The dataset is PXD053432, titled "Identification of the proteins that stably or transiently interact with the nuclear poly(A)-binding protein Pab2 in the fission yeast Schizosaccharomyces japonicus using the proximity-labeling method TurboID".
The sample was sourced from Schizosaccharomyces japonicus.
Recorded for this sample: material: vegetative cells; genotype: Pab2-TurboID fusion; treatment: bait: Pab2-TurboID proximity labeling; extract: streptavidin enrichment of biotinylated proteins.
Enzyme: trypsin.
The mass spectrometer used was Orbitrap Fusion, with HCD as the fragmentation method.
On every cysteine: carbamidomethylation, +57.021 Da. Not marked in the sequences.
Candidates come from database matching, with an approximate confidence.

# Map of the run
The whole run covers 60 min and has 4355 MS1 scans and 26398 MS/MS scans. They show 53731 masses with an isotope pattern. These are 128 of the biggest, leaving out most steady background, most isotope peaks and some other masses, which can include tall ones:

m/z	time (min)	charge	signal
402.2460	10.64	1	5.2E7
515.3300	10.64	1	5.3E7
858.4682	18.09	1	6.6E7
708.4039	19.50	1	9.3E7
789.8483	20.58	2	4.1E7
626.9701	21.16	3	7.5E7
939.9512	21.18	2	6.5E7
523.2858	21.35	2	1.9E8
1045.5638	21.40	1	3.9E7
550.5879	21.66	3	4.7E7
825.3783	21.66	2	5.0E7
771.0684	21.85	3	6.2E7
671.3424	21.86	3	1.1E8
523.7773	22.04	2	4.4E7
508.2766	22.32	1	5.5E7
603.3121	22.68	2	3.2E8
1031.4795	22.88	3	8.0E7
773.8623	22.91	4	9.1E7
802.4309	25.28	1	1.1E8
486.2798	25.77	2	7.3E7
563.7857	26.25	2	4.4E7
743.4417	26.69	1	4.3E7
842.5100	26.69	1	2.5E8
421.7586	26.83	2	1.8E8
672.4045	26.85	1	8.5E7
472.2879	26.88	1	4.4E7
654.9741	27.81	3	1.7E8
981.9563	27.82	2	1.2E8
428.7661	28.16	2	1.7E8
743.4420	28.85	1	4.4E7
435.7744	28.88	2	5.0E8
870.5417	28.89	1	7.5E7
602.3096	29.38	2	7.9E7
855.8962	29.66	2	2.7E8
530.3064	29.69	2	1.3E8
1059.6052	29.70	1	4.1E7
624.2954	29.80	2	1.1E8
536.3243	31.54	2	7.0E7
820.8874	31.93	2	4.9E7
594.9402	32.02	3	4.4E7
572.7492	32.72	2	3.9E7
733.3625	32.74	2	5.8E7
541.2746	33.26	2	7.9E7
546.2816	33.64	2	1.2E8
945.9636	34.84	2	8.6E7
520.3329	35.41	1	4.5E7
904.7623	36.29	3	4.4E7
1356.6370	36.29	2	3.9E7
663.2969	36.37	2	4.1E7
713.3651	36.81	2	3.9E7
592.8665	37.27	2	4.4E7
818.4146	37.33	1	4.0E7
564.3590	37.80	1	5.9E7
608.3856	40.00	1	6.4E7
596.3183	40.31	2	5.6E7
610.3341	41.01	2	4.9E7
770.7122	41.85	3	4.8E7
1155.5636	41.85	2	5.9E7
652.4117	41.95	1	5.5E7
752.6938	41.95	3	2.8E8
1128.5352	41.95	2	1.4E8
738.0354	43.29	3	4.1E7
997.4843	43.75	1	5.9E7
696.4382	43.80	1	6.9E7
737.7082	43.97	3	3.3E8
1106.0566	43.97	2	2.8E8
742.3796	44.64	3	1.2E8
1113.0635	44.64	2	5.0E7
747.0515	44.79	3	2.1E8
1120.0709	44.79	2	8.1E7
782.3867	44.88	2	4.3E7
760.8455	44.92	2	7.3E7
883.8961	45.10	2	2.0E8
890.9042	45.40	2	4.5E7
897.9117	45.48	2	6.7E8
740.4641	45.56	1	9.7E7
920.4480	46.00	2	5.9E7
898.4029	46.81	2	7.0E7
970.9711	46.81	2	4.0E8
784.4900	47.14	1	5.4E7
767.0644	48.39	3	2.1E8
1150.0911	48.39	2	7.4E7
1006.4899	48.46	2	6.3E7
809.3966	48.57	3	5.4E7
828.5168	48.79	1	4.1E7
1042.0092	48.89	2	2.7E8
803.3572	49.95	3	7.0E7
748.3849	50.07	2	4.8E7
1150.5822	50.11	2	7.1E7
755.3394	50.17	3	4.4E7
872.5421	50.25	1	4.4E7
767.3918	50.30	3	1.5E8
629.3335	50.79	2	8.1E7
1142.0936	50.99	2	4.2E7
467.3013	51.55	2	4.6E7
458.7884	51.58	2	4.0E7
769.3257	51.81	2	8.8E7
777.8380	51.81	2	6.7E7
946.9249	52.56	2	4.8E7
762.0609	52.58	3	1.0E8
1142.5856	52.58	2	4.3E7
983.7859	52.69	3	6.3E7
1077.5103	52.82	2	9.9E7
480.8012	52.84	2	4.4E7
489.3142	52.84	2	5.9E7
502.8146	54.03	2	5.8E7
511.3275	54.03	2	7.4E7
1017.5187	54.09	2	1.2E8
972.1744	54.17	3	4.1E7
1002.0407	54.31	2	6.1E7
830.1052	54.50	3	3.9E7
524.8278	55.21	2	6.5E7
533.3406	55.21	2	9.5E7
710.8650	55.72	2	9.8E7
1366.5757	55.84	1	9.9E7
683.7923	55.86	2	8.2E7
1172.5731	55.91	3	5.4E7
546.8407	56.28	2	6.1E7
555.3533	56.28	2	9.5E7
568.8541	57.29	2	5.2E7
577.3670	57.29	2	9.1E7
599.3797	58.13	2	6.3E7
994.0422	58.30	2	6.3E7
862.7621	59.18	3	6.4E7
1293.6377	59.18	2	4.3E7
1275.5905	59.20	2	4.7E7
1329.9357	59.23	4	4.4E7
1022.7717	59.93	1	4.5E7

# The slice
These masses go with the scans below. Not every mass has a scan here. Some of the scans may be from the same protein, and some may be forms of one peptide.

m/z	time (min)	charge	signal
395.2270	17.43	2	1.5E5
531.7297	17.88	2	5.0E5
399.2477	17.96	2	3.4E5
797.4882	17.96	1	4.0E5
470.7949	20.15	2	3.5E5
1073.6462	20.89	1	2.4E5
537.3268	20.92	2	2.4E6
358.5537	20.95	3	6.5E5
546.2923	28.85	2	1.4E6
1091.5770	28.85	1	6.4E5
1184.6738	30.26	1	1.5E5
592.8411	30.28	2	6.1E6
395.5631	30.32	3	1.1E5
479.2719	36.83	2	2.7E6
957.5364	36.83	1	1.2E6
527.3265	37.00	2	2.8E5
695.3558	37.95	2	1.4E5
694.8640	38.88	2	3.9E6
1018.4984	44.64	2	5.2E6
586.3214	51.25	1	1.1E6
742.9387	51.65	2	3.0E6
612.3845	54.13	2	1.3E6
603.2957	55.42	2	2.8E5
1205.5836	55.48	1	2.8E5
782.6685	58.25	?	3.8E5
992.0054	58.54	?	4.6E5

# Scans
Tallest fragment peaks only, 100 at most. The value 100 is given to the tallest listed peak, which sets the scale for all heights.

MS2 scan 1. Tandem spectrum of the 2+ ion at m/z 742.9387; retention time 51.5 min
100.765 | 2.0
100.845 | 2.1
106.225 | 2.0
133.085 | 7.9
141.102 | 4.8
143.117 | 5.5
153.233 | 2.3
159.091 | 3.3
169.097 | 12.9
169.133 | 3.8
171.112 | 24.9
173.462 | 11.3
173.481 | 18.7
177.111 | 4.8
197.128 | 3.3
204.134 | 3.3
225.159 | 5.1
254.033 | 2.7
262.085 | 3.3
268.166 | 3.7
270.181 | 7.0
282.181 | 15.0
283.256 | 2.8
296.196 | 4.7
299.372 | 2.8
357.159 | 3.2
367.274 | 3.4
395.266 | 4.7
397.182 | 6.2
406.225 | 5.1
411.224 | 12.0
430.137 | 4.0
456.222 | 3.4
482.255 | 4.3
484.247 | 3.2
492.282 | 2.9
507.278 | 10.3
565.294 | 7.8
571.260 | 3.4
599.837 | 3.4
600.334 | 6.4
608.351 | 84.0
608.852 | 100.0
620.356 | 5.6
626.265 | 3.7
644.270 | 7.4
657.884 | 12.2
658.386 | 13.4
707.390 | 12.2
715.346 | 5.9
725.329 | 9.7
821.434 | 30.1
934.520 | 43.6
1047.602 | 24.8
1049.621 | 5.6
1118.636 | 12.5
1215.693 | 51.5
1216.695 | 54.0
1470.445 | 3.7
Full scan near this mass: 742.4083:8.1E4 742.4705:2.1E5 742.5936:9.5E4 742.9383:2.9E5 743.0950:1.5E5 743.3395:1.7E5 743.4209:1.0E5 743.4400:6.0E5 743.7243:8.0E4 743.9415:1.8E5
Ranked matches:
- AVVPAILNSITTTGK	99%
Source protein: Elongation factor 3 (tef3, B6K119)
Ions assigned: int. PA-28 at 141.102, a2 at 143.117, int. PA at 169.097, int. VP-28 at 169.133, b2 at 171.112, int. VP at 197.128, y2 at 204.134, int. VPA at 268.166, b3 at 270.181, int. PAI at 282.181, int. VVP at 296.196, int. PAIL at 395.266, y4 at 406.225, y8^2 at 411.224, y5 at 507.278, y12-17^2 at 599.837, y12^2 at 608.351, y12^2 13C at 608.852, y6 at 620.356, y13^2 at 657.884, y13^2 13C at 658.386, y7 at 707.390, y8 at 821.434, y9 at 934.520, y10 at 1047.602, y11 at 1118.636, y12 at 1215.693, y12 13C at 1216.695

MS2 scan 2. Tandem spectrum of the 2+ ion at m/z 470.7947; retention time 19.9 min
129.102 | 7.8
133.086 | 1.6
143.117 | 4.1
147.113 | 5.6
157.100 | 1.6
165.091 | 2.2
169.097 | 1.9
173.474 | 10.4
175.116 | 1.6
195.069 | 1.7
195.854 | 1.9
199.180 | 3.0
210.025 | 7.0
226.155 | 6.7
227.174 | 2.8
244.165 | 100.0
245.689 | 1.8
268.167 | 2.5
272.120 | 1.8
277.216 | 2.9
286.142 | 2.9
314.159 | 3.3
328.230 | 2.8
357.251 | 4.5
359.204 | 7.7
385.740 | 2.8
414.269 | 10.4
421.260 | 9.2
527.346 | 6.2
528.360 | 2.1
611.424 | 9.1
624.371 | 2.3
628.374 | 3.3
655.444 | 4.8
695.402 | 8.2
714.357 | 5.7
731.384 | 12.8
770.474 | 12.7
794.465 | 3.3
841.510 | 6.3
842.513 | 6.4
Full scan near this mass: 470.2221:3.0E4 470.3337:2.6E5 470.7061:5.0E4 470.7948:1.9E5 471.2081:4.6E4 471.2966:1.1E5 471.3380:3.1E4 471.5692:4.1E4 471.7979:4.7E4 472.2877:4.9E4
Ranked matches:
- VADKLPAVK	99%
Source protein: Elongation factor 3 (tef3, B6K119)
Ions assigned: y1-18 at 129.102, a2 at 143.117, y1 at 147.113, int. PAV at 268.167, b3 at 286.142, y6^2 at 328.230, y7^2 at 385.740, y4 at 414.269, y8^2 at 421.260, y5 at 527.346, b6 at 624.371, y6 at 655.444, b7 at 695.402, y7 at 770.474, b8 at 794.465, y8 at 841.510, y8 13C at 842.513

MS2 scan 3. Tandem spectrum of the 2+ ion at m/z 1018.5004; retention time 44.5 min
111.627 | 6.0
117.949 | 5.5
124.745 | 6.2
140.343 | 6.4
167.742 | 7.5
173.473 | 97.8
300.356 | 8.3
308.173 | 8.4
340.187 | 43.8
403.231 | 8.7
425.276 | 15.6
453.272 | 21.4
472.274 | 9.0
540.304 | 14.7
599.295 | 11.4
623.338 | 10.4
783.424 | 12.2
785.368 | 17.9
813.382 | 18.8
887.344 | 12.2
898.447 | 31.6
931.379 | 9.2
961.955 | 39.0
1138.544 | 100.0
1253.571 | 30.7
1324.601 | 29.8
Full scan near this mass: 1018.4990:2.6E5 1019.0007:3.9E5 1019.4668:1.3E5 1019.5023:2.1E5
Ranked matches:
- IPEISTAADPEVCYETLK	90%
Source protein: Elongation factor 3 (tef3, B6K119)
Ions assigned: b3 at 340.187, a4 at 425.276, b4 at 453.272, y4-18 at 472.274, b5 at 540.304, b6-18 at 623.338, b8 at 783.424, y6 at 813.382, b9 at 898.447, y17^2 at 961.955, y9 at 1138.544, y10 at 1253.571, y11 at 1324.601

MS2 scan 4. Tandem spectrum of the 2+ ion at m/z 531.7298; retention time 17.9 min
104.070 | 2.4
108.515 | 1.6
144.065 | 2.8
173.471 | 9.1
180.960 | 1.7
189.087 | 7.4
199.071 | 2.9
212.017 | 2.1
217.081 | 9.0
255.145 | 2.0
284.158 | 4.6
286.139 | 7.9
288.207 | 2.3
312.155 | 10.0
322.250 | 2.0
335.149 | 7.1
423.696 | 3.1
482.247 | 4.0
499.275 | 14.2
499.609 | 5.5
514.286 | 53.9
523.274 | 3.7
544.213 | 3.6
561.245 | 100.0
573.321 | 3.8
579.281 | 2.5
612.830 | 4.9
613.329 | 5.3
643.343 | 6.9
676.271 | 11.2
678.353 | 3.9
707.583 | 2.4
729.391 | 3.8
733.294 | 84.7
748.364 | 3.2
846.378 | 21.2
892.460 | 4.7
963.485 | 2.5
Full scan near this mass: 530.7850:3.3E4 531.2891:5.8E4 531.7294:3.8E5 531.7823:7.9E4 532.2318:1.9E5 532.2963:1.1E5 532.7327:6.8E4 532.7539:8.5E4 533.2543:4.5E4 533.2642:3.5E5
Ranked matches:
- DTIGDPECR	99%
Source protein: Elongation factor 3 (tef3, B6K119)
Ions assigned: a2 at 189.087, b2-18 at 199.071, b2 at 217.081, int. IGD at 286.139, b3-18 at 312.155, y2 at 335.149, y7^2 at 423.696, y4-17 at 544.213, y4 at 561.245, y5 at 676.271, y6 at 733.294, y7 at 846.378

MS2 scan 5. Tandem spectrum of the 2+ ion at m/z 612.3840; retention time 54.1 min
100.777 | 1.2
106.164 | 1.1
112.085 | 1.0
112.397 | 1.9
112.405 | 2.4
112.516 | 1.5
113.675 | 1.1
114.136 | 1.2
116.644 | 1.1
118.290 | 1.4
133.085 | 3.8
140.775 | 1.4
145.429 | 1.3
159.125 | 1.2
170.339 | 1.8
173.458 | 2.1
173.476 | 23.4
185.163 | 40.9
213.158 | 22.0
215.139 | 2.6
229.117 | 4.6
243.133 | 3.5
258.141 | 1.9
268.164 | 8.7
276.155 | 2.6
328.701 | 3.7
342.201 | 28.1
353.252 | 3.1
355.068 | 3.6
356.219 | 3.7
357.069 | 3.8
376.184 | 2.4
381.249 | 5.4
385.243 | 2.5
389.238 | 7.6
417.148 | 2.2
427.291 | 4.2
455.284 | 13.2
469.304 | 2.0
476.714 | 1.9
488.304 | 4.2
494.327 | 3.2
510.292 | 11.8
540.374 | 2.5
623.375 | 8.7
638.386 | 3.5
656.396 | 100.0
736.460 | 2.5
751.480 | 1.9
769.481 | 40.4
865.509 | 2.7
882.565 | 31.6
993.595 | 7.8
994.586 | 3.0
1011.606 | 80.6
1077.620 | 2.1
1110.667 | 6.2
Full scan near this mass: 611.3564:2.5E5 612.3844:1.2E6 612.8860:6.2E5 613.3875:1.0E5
Ranked matches:
- LVELLPAVLEK	99%
Source protein: Elongation factor 3 (tef3, B6K119)
Ions assigned: a2 at 185.163, b2 at 213.158, int. EL-28 at 215.139, int. VE at 229.117, int. EL at 243.133, y2-18 at 258.141, int. PAV at 268.164, y2 at 276.155, y6^2 at 328.701, b3 at 342.201, int. ELL at 356.219, int. LPAV at 381.249, y7^2 at 385.243, y3 at 389.238, a4 at 427.291, b4 at 455.284, y4 at 488.304, int. PAVLE at 510.292, y6-18 at 638.386, y6 at 656.396, b7 at 736.460, y7 at 769.481, y8 at 882.565, y9-18 at 993.595, y9-17 at 994.586, y9 at 1011.606, y10 at 1110.667

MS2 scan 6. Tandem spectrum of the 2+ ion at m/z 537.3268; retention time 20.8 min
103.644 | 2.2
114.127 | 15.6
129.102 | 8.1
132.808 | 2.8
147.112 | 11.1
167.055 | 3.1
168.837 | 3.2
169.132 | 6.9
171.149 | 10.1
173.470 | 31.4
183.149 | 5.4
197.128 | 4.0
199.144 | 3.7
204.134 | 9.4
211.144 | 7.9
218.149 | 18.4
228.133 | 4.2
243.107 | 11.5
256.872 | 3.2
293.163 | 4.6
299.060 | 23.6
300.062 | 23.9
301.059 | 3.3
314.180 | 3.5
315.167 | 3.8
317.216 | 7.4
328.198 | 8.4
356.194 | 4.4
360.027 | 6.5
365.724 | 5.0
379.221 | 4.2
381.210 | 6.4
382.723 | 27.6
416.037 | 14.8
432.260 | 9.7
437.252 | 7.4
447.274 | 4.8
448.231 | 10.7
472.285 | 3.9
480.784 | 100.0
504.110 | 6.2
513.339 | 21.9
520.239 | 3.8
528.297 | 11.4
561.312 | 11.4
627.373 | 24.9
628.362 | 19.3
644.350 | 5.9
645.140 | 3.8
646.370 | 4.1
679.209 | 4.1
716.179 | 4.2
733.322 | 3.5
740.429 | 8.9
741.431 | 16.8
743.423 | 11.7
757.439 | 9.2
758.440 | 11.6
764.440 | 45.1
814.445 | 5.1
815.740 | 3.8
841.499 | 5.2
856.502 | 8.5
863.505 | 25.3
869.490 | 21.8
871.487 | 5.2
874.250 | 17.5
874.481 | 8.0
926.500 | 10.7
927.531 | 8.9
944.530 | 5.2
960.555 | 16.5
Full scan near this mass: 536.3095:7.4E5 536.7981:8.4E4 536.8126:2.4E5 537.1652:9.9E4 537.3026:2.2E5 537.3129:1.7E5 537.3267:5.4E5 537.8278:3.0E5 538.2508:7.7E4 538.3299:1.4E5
Ranked matches:
- IPVHNPVVAK	99%
Source protein: Elongation factor 3 (tef3, B6K119)
Ions assigned: y1-18 at 129.102, y1 at 147.112, int. PV-28 at 169.132, int. VV-28 at 171.149, a2 at 183.149, int. PV at 197.128, int. VV at 199.144, b2 at 211.144, y2 at 218.149, y3 at 317.216, b7^2 at 379.221, y7^2 at 382.723, y8^2 at 432.260, b4 at 447.274, int. PVHN at 448.231, y9^2 at 480.784, y5 at 513.339, b5 at 561.312, y6 at 627.373, int. PVHNPV at 644.350, b7 at 757.439, y7 at 764.440, b8 at 856.502, y8 at 863.505, b9 at 927.531, y9 at 960.555

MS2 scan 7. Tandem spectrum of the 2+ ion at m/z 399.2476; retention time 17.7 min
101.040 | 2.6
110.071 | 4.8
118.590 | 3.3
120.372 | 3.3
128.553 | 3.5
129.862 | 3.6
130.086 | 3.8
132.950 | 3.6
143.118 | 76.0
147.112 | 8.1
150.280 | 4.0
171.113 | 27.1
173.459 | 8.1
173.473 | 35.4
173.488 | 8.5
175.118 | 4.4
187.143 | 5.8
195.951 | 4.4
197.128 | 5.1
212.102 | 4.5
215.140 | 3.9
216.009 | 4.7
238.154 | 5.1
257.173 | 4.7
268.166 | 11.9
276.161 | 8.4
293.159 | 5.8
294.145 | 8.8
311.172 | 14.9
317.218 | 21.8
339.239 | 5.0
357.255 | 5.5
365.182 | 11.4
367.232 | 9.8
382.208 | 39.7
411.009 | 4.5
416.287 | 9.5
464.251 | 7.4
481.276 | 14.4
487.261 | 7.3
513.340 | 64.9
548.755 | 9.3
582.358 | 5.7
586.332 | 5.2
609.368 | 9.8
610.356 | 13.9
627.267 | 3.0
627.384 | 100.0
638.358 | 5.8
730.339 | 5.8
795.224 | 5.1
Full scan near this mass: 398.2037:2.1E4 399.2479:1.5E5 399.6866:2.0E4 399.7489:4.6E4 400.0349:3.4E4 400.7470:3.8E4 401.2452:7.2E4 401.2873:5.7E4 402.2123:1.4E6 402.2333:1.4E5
Ranked matches:
- AVNPVAVK	98%
Source protein: Elongation factor 3 (tef3, B6K119)
Ions assigned: y1-17 at 130.086, a2 at 143.118, y1 at 147.112, b2 at 171.113, int. PV at 197.128, int. NP at 212.102, y5^2 at 257.173, int. PVA at 268.166, int. VNP at 311.172, y3 at 317.218, b4-17 at 365.182, int. PVAV at 367.232, b4 at 382.208, y4 at 416.287, b5-17 at 464.251, b5 at 481.276, y5 at 513.340, y6-17 at 610.356, y6 at 627.384

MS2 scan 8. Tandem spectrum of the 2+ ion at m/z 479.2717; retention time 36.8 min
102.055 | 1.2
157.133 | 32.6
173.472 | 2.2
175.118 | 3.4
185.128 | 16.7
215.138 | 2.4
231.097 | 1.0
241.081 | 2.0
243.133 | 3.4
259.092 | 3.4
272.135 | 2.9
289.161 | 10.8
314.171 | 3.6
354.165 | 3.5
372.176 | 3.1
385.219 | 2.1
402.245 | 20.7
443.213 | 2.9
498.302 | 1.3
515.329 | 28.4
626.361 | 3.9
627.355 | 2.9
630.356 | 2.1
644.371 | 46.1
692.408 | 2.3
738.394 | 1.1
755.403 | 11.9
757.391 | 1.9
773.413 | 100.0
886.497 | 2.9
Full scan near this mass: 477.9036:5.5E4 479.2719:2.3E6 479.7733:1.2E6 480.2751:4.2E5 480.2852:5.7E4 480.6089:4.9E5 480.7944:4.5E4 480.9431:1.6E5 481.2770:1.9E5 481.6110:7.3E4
Ranked matches:
- ALEELLNR	99%
Source protein: Elongation factor 3 (tef3, B6K119)
Ions assigned: imm. E at 102.055, a2 at 157.133, y1 at 175.118, b2 at 185.128, int. LE-28 at 215.138, int. EE-28 at 231.097, int. EE-18 at 241.081, int. LE at 243.133, int. EE at 259.092, y2-17 at 272.135, y2 at 289.161, b3 at 314.171, int. LEE-18 at 354.165, int. LEE at 372.176, y3-17 at 385.219, y3 at 402.245, b4 at 443.213, y4-17 at 498.302, y4 at 515.329, y5-18 at 626.361, y5 at 644.371, y6-18 at 755.403, y6 at 773.413, y7 at 886.497

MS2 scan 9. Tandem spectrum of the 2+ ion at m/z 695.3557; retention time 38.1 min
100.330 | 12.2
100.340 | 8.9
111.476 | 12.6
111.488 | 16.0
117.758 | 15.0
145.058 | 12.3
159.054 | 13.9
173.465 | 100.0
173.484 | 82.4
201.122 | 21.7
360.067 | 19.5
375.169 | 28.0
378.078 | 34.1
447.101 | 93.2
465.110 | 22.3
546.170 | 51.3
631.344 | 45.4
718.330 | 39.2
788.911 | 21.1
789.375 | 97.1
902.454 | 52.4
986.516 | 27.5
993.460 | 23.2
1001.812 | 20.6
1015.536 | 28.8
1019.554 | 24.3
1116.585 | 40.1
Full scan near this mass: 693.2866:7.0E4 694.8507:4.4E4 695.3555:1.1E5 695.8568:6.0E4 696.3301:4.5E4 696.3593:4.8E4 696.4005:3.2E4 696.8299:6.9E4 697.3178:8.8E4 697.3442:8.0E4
Ranked matches:
- ICTLIAN[+0.9840]ADIER	75%
Source protein: Elongation factor 3 (tef3, B6K119), if the peptide is right
Ions assigned: b3 at 375.169, y6 at 718.330, y7 at 789.375, y8 at 902.454, y9 at 1015.536, y10 at 1116.585

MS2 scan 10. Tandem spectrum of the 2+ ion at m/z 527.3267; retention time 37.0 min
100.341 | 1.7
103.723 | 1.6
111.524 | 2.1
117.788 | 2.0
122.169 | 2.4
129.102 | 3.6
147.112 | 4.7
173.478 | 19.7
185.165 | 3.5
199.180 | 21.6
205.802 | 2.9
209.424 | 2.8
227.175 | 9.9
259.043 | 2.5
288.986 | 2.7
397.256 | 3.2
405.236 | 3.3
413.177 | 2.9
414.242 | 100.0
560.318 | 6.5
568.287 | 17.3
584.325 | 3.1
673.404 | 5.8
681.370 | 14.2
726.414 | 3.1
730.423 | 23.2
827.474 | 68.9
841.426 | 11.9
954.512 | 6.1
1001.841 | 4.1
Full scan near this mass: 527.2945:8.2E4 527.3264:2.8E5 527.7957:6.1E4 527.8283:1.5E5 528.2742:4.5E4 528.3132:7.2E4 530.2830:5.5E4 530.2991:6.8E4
Ranked matches:
- LLPGLYHIK	99%
Source protein: Elongation factor 3 (tef3, B6K119)
Ions assigned: y1-18 at 129.102, y1 at 147.112, a2 at 199.180, b2 at 227.175, y3 at 397.256, y7^2 at 414.242, y4 at 560.318, int. PGLYH at 568.287, y5 at 673.404, int. PGLYHI at 681.370, y6 at 730.423, y7 at 827.474

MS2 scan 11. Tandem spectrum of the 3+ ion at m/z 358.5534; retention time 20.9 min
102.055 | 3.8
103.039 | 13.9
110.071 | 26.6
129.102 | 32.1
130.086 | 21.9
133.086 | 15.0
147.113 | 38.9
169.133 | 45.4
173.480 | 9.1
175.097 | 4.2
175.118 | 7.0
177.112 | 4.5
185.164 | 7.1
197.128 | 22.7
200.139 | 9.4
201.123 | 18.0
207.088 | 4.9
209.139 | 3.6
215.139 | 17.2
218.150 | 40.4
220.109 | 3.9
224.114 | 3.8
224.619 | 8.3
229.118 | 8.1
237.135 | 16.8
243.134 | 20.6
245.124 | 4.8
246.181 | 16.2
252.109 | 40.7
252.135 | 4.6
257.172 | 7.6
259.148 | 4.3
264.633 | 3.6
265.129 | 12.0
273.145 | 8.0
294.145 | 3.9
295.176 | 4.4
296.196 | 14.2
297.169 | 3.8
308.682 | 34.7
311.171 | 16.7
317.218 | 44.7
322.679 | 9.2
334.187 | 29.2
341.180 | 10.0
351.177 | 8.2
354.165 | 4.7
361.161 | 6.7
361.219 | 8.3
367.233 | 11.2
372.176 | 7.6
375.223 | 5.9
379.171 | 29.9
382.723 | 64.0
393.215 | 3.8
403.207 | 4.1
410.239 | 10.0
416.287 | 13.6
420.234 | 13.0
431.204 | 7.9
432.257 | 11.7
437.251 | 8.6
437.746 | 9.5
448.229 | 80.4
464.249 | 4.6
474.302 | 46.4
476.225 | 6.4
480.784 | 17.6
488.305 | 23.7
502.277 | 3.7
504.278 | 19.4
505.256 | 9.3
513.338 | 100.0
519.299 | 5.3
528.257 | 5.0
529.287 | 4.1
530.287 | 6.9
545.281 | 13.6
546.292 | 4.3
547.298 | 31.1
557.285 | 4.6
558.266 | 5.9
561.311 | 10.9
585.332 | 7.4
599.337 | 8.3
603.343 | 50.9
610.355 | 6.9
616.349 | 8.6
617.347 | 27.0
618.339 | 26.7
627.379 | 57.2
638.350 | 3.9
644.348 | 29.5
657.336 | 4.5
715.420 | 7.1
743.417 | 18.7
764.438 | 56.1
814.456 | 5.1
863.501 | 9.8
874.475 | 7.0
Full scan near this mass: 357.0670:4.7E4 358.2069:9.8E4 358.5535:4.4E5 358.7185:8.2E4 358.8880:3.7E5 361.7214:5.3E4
The same neutral mass as scan 6, at another charge and at about the same time. The peaks in common include scan 6's y3, y5, y6, y7, y7^2, y8, y8^2 and y9^2.
Ranked matches:
- IPVHNPVVAK	99%
Source protein: Elongation factor 3 (tef3, B6K119)
Ions assigned: imm. H at 110.071, y1-18 at 129.102, y1-17 at 130.086, y1 at 147.113, y2-18 at 200.139, y2-17 at 201.123, y2 at 218.150, y5^2 at 257.172, int. PVV at 296.196, int. NPV at 311.171, y3 at 317.218, int. PVH at 334.187, int. VHN at 351.177, int. PVVA at 367.233, y7^2 at 382.723, int. NPVV at 410.239, y4 at 416.287, y8^2 at 432.257, int. PVHN at 448.229, y9^2 at 480.784, y5 at 513.338, int. PVHNP at 545.281, b5 at 561.311, y6-17 at 610.355, y6 at 627.379, int. PVHNPV at 644.348, y7 at 764.438, y8 at 863.501

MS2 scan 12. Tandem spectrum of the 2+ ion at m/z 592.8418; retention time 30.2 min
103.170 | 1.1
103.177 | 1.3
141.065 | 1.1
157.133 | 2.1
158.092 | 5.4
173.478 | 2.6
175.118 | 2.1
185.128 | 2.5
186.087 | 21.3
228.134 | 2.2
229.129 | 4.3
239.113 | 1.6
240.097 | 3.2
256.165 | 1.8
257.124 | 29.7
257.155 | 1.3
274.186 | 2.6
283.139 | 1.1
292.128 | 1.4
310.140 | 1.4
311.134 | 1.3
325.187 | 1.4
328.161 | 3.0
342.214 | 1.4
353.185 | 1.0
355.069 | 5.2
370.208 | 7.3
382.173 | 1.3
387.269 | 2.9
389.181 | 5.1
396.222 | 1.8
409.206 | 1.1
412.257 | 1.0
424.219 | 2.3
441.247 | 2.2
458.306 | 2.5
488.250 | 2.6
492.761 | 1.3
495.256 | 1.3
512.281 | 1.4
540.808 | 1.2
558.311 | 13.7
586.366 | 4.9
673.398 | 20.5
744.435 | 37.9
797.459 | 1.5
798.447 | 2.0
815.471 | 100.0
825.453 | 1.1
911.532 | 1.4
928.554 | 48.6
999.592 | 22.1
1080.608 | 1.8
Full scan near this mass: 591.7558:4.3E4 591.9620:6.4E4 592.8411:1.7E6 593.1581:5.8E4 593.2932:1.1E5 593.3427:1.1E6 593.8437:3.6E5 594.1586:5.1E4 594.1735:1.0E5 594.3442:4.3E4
Ranked matches:
- NAAIAASQAIVR	99%
Source protein: Elongation factor 3 (tef3, B6K119)
Ions assigned: int. AI-28 at 157.133, a2 at 158.092, y1 at 175.118, int. AI at 185.128, b2 at 186.087, a3 at 229.129, b3-18 at 239.113, b3-17 at 240.097, int. AAI at 256.165, b3 at 257.124, y2 at 274.186, a4 at 342.214, b4-17 at 353.185, b4 at 370.208, y3 at 387.269, int. QAIV at 412.257, b5-17 at 424.219, b5 at 441.247, y4 at 458.306, b6-17 at 495.256, b6 at 512.281, y5 at 586.366, y6 at 673.398, y7 at 744.435, y8-18 at 797.459, y8-17 at 798.447, y8 at 815.471, y9-17 at 911.532, y9 at 928.554, y10 at 999.592

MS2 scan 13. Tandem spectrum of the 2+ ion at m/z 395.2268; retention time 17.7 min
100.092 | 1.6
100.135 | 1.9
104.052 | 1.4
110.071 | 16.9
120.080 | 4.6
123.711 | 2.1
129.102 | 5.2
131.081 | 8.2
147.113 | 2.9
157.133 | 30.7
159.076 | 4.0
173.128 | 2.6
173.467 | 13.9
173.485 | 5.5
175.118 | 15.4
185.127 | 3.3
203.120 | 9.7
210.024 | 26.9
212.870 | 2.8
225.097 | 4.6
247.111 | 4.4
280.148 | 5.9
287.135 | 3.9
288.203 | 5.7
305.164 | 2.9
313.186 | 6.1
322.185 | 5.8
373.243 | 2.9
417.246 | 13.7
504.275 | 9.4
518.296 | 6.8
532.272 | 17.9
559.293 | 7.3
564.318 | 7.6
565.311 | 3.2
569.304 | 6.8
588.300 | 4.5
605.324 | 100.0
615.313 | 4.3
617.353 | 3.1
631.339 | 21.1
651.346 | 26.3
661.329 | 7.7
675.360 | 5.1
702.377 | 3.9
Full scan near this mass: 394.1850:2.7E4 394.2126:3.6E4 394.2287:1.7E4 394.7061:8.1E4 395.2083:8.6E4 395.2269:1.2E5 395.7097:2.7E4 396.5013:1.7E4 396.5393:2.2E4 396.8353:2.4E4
Ranked matches:
- AISTLER	85%
Source protein: Elongation factor 3 (tef3, B6K119)
Ions assigned: a2 at 157.133, y1 at 175.118, b2 at 185.127, y2-17 at 287.135, y3 at 417.246, y4 at 518.296, y5-17 at 588.300, y5 at 605.324

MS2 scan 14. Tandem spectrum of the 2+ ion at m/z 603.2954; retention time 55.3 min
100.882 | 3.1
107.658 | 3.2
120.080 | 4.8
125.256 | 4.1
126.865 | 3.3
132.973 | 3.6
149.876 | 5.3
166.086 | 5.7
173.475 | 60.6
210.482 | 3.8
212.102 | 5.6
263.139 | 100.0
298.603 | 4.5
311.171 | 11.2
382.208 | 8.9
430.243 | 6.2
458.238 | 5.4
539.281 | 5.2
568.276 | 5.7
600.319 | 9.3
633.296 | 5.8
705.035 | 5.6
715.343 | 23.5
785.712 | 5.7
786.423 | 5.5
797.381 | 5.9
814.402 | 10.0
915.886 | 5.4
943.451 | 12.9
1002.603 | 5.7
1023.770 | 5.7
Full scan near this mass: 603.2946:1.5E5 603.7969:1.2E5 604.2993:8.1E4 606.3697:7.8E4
Ranked matches:
- FPNVAADVEPF	99%
Source protein: Elongation factor 3 (tef3, B6K119)
Ions assigned: imm. F at 120.080, y1 at 166.086, int. PN at 212.102, y2 at 263.139, int. PNV at 311.171, int. PNVA at 382.208, a4 at 430.243, b4 at 458.238, int. PNVAAD at 568.276, b6 at 600.319, b7 at 715.343, b8-17 at 797.381, b8 at 814.402, b9 at 943.451

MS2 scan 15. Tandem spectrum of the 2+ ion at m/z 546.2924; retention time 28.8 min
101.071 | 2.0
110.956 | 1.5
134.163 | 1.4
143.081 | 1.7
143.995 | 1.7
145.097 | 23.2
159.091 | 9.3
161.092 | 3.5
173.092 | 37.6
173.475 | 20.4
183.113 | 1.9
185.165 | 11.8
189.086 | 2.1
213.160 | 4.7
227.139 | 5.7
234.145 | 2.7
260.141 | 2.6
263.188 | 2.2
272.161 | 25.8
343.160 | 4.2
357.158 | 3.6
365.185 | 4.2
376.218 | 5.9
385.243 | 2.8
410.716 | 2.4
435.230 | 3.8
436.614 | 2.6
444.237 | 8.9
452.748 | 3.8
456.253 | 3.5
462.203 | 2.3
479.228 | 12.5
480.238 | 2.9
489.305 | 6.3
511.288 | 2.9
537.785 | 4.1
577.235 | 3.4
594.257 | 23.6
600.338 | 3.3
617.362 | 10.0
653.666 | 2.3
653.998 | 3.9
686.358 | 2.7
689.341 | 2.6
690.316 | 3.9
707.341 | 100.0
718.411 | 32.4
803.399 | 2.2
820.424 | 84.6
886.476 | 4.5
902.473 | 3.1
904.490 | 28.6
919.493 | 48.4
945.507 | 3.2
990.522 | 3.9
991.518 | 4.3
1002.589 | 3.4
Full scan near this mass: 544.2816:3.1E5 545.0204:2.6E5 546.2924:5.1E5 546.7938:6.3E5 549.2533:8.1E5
Ranked matches:
- TAVIIDNMSK	99%
Source protein: Elongation factor 3 (tef3, B6K119)
Ions assigned: a2 at 145.097, b2 at 173.092, int. VI-28 at 185.165, int. VI at 213.160, y2 at 234.145, b3 at 272.161, int. IDN at 343.160, y3 at 365.185, b4 at 385.243, y7^2 at 410.716, y4-17 at 462.203, y4 at 479.228, y5-17 at 577.235, y5 at 594.257, y6-17 at 690.316, y6 at 707.341, y7-17 at 803.399, y7 at 820.424, y8-17 at 902.473, y8 at 919.493, y9 at 990.522, y9 13C at 991.518

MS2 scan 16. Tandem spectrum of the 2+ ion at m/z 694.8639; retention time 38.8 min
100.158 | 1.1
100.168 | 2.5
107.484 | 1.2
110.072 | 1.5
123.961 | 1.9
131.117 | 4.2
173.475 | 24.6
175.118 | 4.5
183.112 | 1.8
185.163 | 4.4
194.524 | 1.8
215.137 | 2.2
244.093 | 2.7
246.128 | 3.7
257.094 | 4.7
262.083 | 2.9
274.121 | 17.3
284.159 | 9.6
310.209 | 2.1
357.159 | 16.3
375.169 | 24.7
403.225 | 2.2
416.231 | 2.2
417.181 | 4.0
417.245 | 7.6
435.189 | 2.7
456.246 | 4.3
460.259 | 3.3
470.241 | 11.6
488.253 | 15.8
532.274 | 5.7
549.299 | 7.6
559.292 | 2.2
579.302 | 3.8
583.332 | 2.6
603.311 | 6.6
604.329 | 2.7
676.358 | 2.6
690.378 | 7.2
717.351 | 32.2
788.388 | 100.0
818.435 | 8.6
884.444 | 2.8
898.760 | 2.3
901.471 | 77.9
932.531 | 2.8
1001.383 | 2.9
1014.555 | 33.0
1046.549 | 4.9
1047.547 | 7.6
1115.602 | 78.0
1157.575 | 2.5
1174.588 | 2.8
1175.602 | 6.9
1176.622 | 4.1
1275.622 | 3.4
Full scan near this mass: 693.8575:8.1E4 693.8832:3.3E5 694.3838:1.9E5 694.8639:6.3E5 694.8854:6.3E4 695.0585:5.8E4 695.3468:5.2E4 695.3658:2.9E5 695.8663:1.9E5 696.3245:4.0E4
Ranked matches:
- ICTLIANADIER	99%
Source protein: Elongation factor 3 (tef3, B6K119)
Ions assigned: y1 at 175.118, int. TL at 215.137, a2 at 246.128, int. CT at 262.083, b2 at 274.121, b3-18 at 357.159, b3 at 375.169, y3 at 417.245, a4 at 460.259, b4-18 at 470.241, b4 at 488.253, y4 at 532.274, y10-18^2 at 549.299, y5 at 603.311, y6 at 717.351, y7 at 788.388, y8-17 at 884.444, y8 at 901.471, y9 at 1014.555, y10 at 1115.602, y11 at 1275.622

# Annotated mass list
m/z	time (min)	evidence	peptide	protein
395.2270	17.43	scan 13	AISTLER	tef3
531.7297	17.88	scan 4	DTIGDPECR	tef3
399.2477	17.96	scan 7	AVNPVAVK	tef3
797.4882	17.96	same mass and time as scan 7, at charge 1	AVNPVAVK	tef3
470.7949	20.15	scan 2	VADKLPAVK	tef3
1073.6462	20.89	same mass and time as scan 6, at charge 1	IPVHNPVVAK	tef3
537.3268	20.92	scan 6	IPVHNPVVAK	tef3
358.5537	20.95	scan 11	IPVHNPVVAK	tef3
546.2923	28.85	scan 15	TAVIIDNMSK	tef3
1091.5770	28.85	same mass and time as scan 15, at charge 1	TAVIIDNMSK	tef3
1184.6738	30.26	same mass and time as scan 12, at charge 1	NAAIAASQAIVR	tef3
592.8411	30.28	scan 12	NAAIAASQAIVR	tef3
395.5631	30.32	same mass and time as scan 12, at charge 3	NAAIAASQAIVR	tef3
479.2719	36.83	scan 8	ALEELLNR	tef3
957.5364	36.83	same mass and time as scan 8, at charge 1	ALEELLNR	tef3
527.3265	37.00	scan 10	LLPGLYHIK	tef3
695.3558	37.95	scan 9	ICTLIAN[+0.9840]ADIER (uncertain)	tef3, if the peptide is right
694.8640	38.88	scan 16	ICTLIANADIER	tef3
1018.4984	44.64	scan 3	IPEISTAADPEVCYETLK	tef3
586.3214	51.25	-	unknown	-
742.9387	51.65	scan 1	AVVPAILNSITTTGK	tef3
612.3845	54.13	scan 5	LVELLPAVLEK	tef3
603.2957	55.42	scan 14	FPNVAADVEPF	tef3
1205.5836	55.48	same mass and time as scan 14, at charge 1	FPNVAADVEPF	tef3
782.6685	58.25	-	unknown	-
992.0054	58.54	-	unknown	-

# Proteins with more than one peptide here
- Scans 1, 2, 3, 4, 5, 6, 7, 8, 10, 11, 12, 13, 14, 15 and 16: 14 peptides of Elongation factor 3 (tef3, B6K119). These scans cover residues 13-20, 83-148, 203-214, 272-281, 296-313, 319-325, 334-351 and 359-368 of its 1048 residues. Scan 9 may belong here too.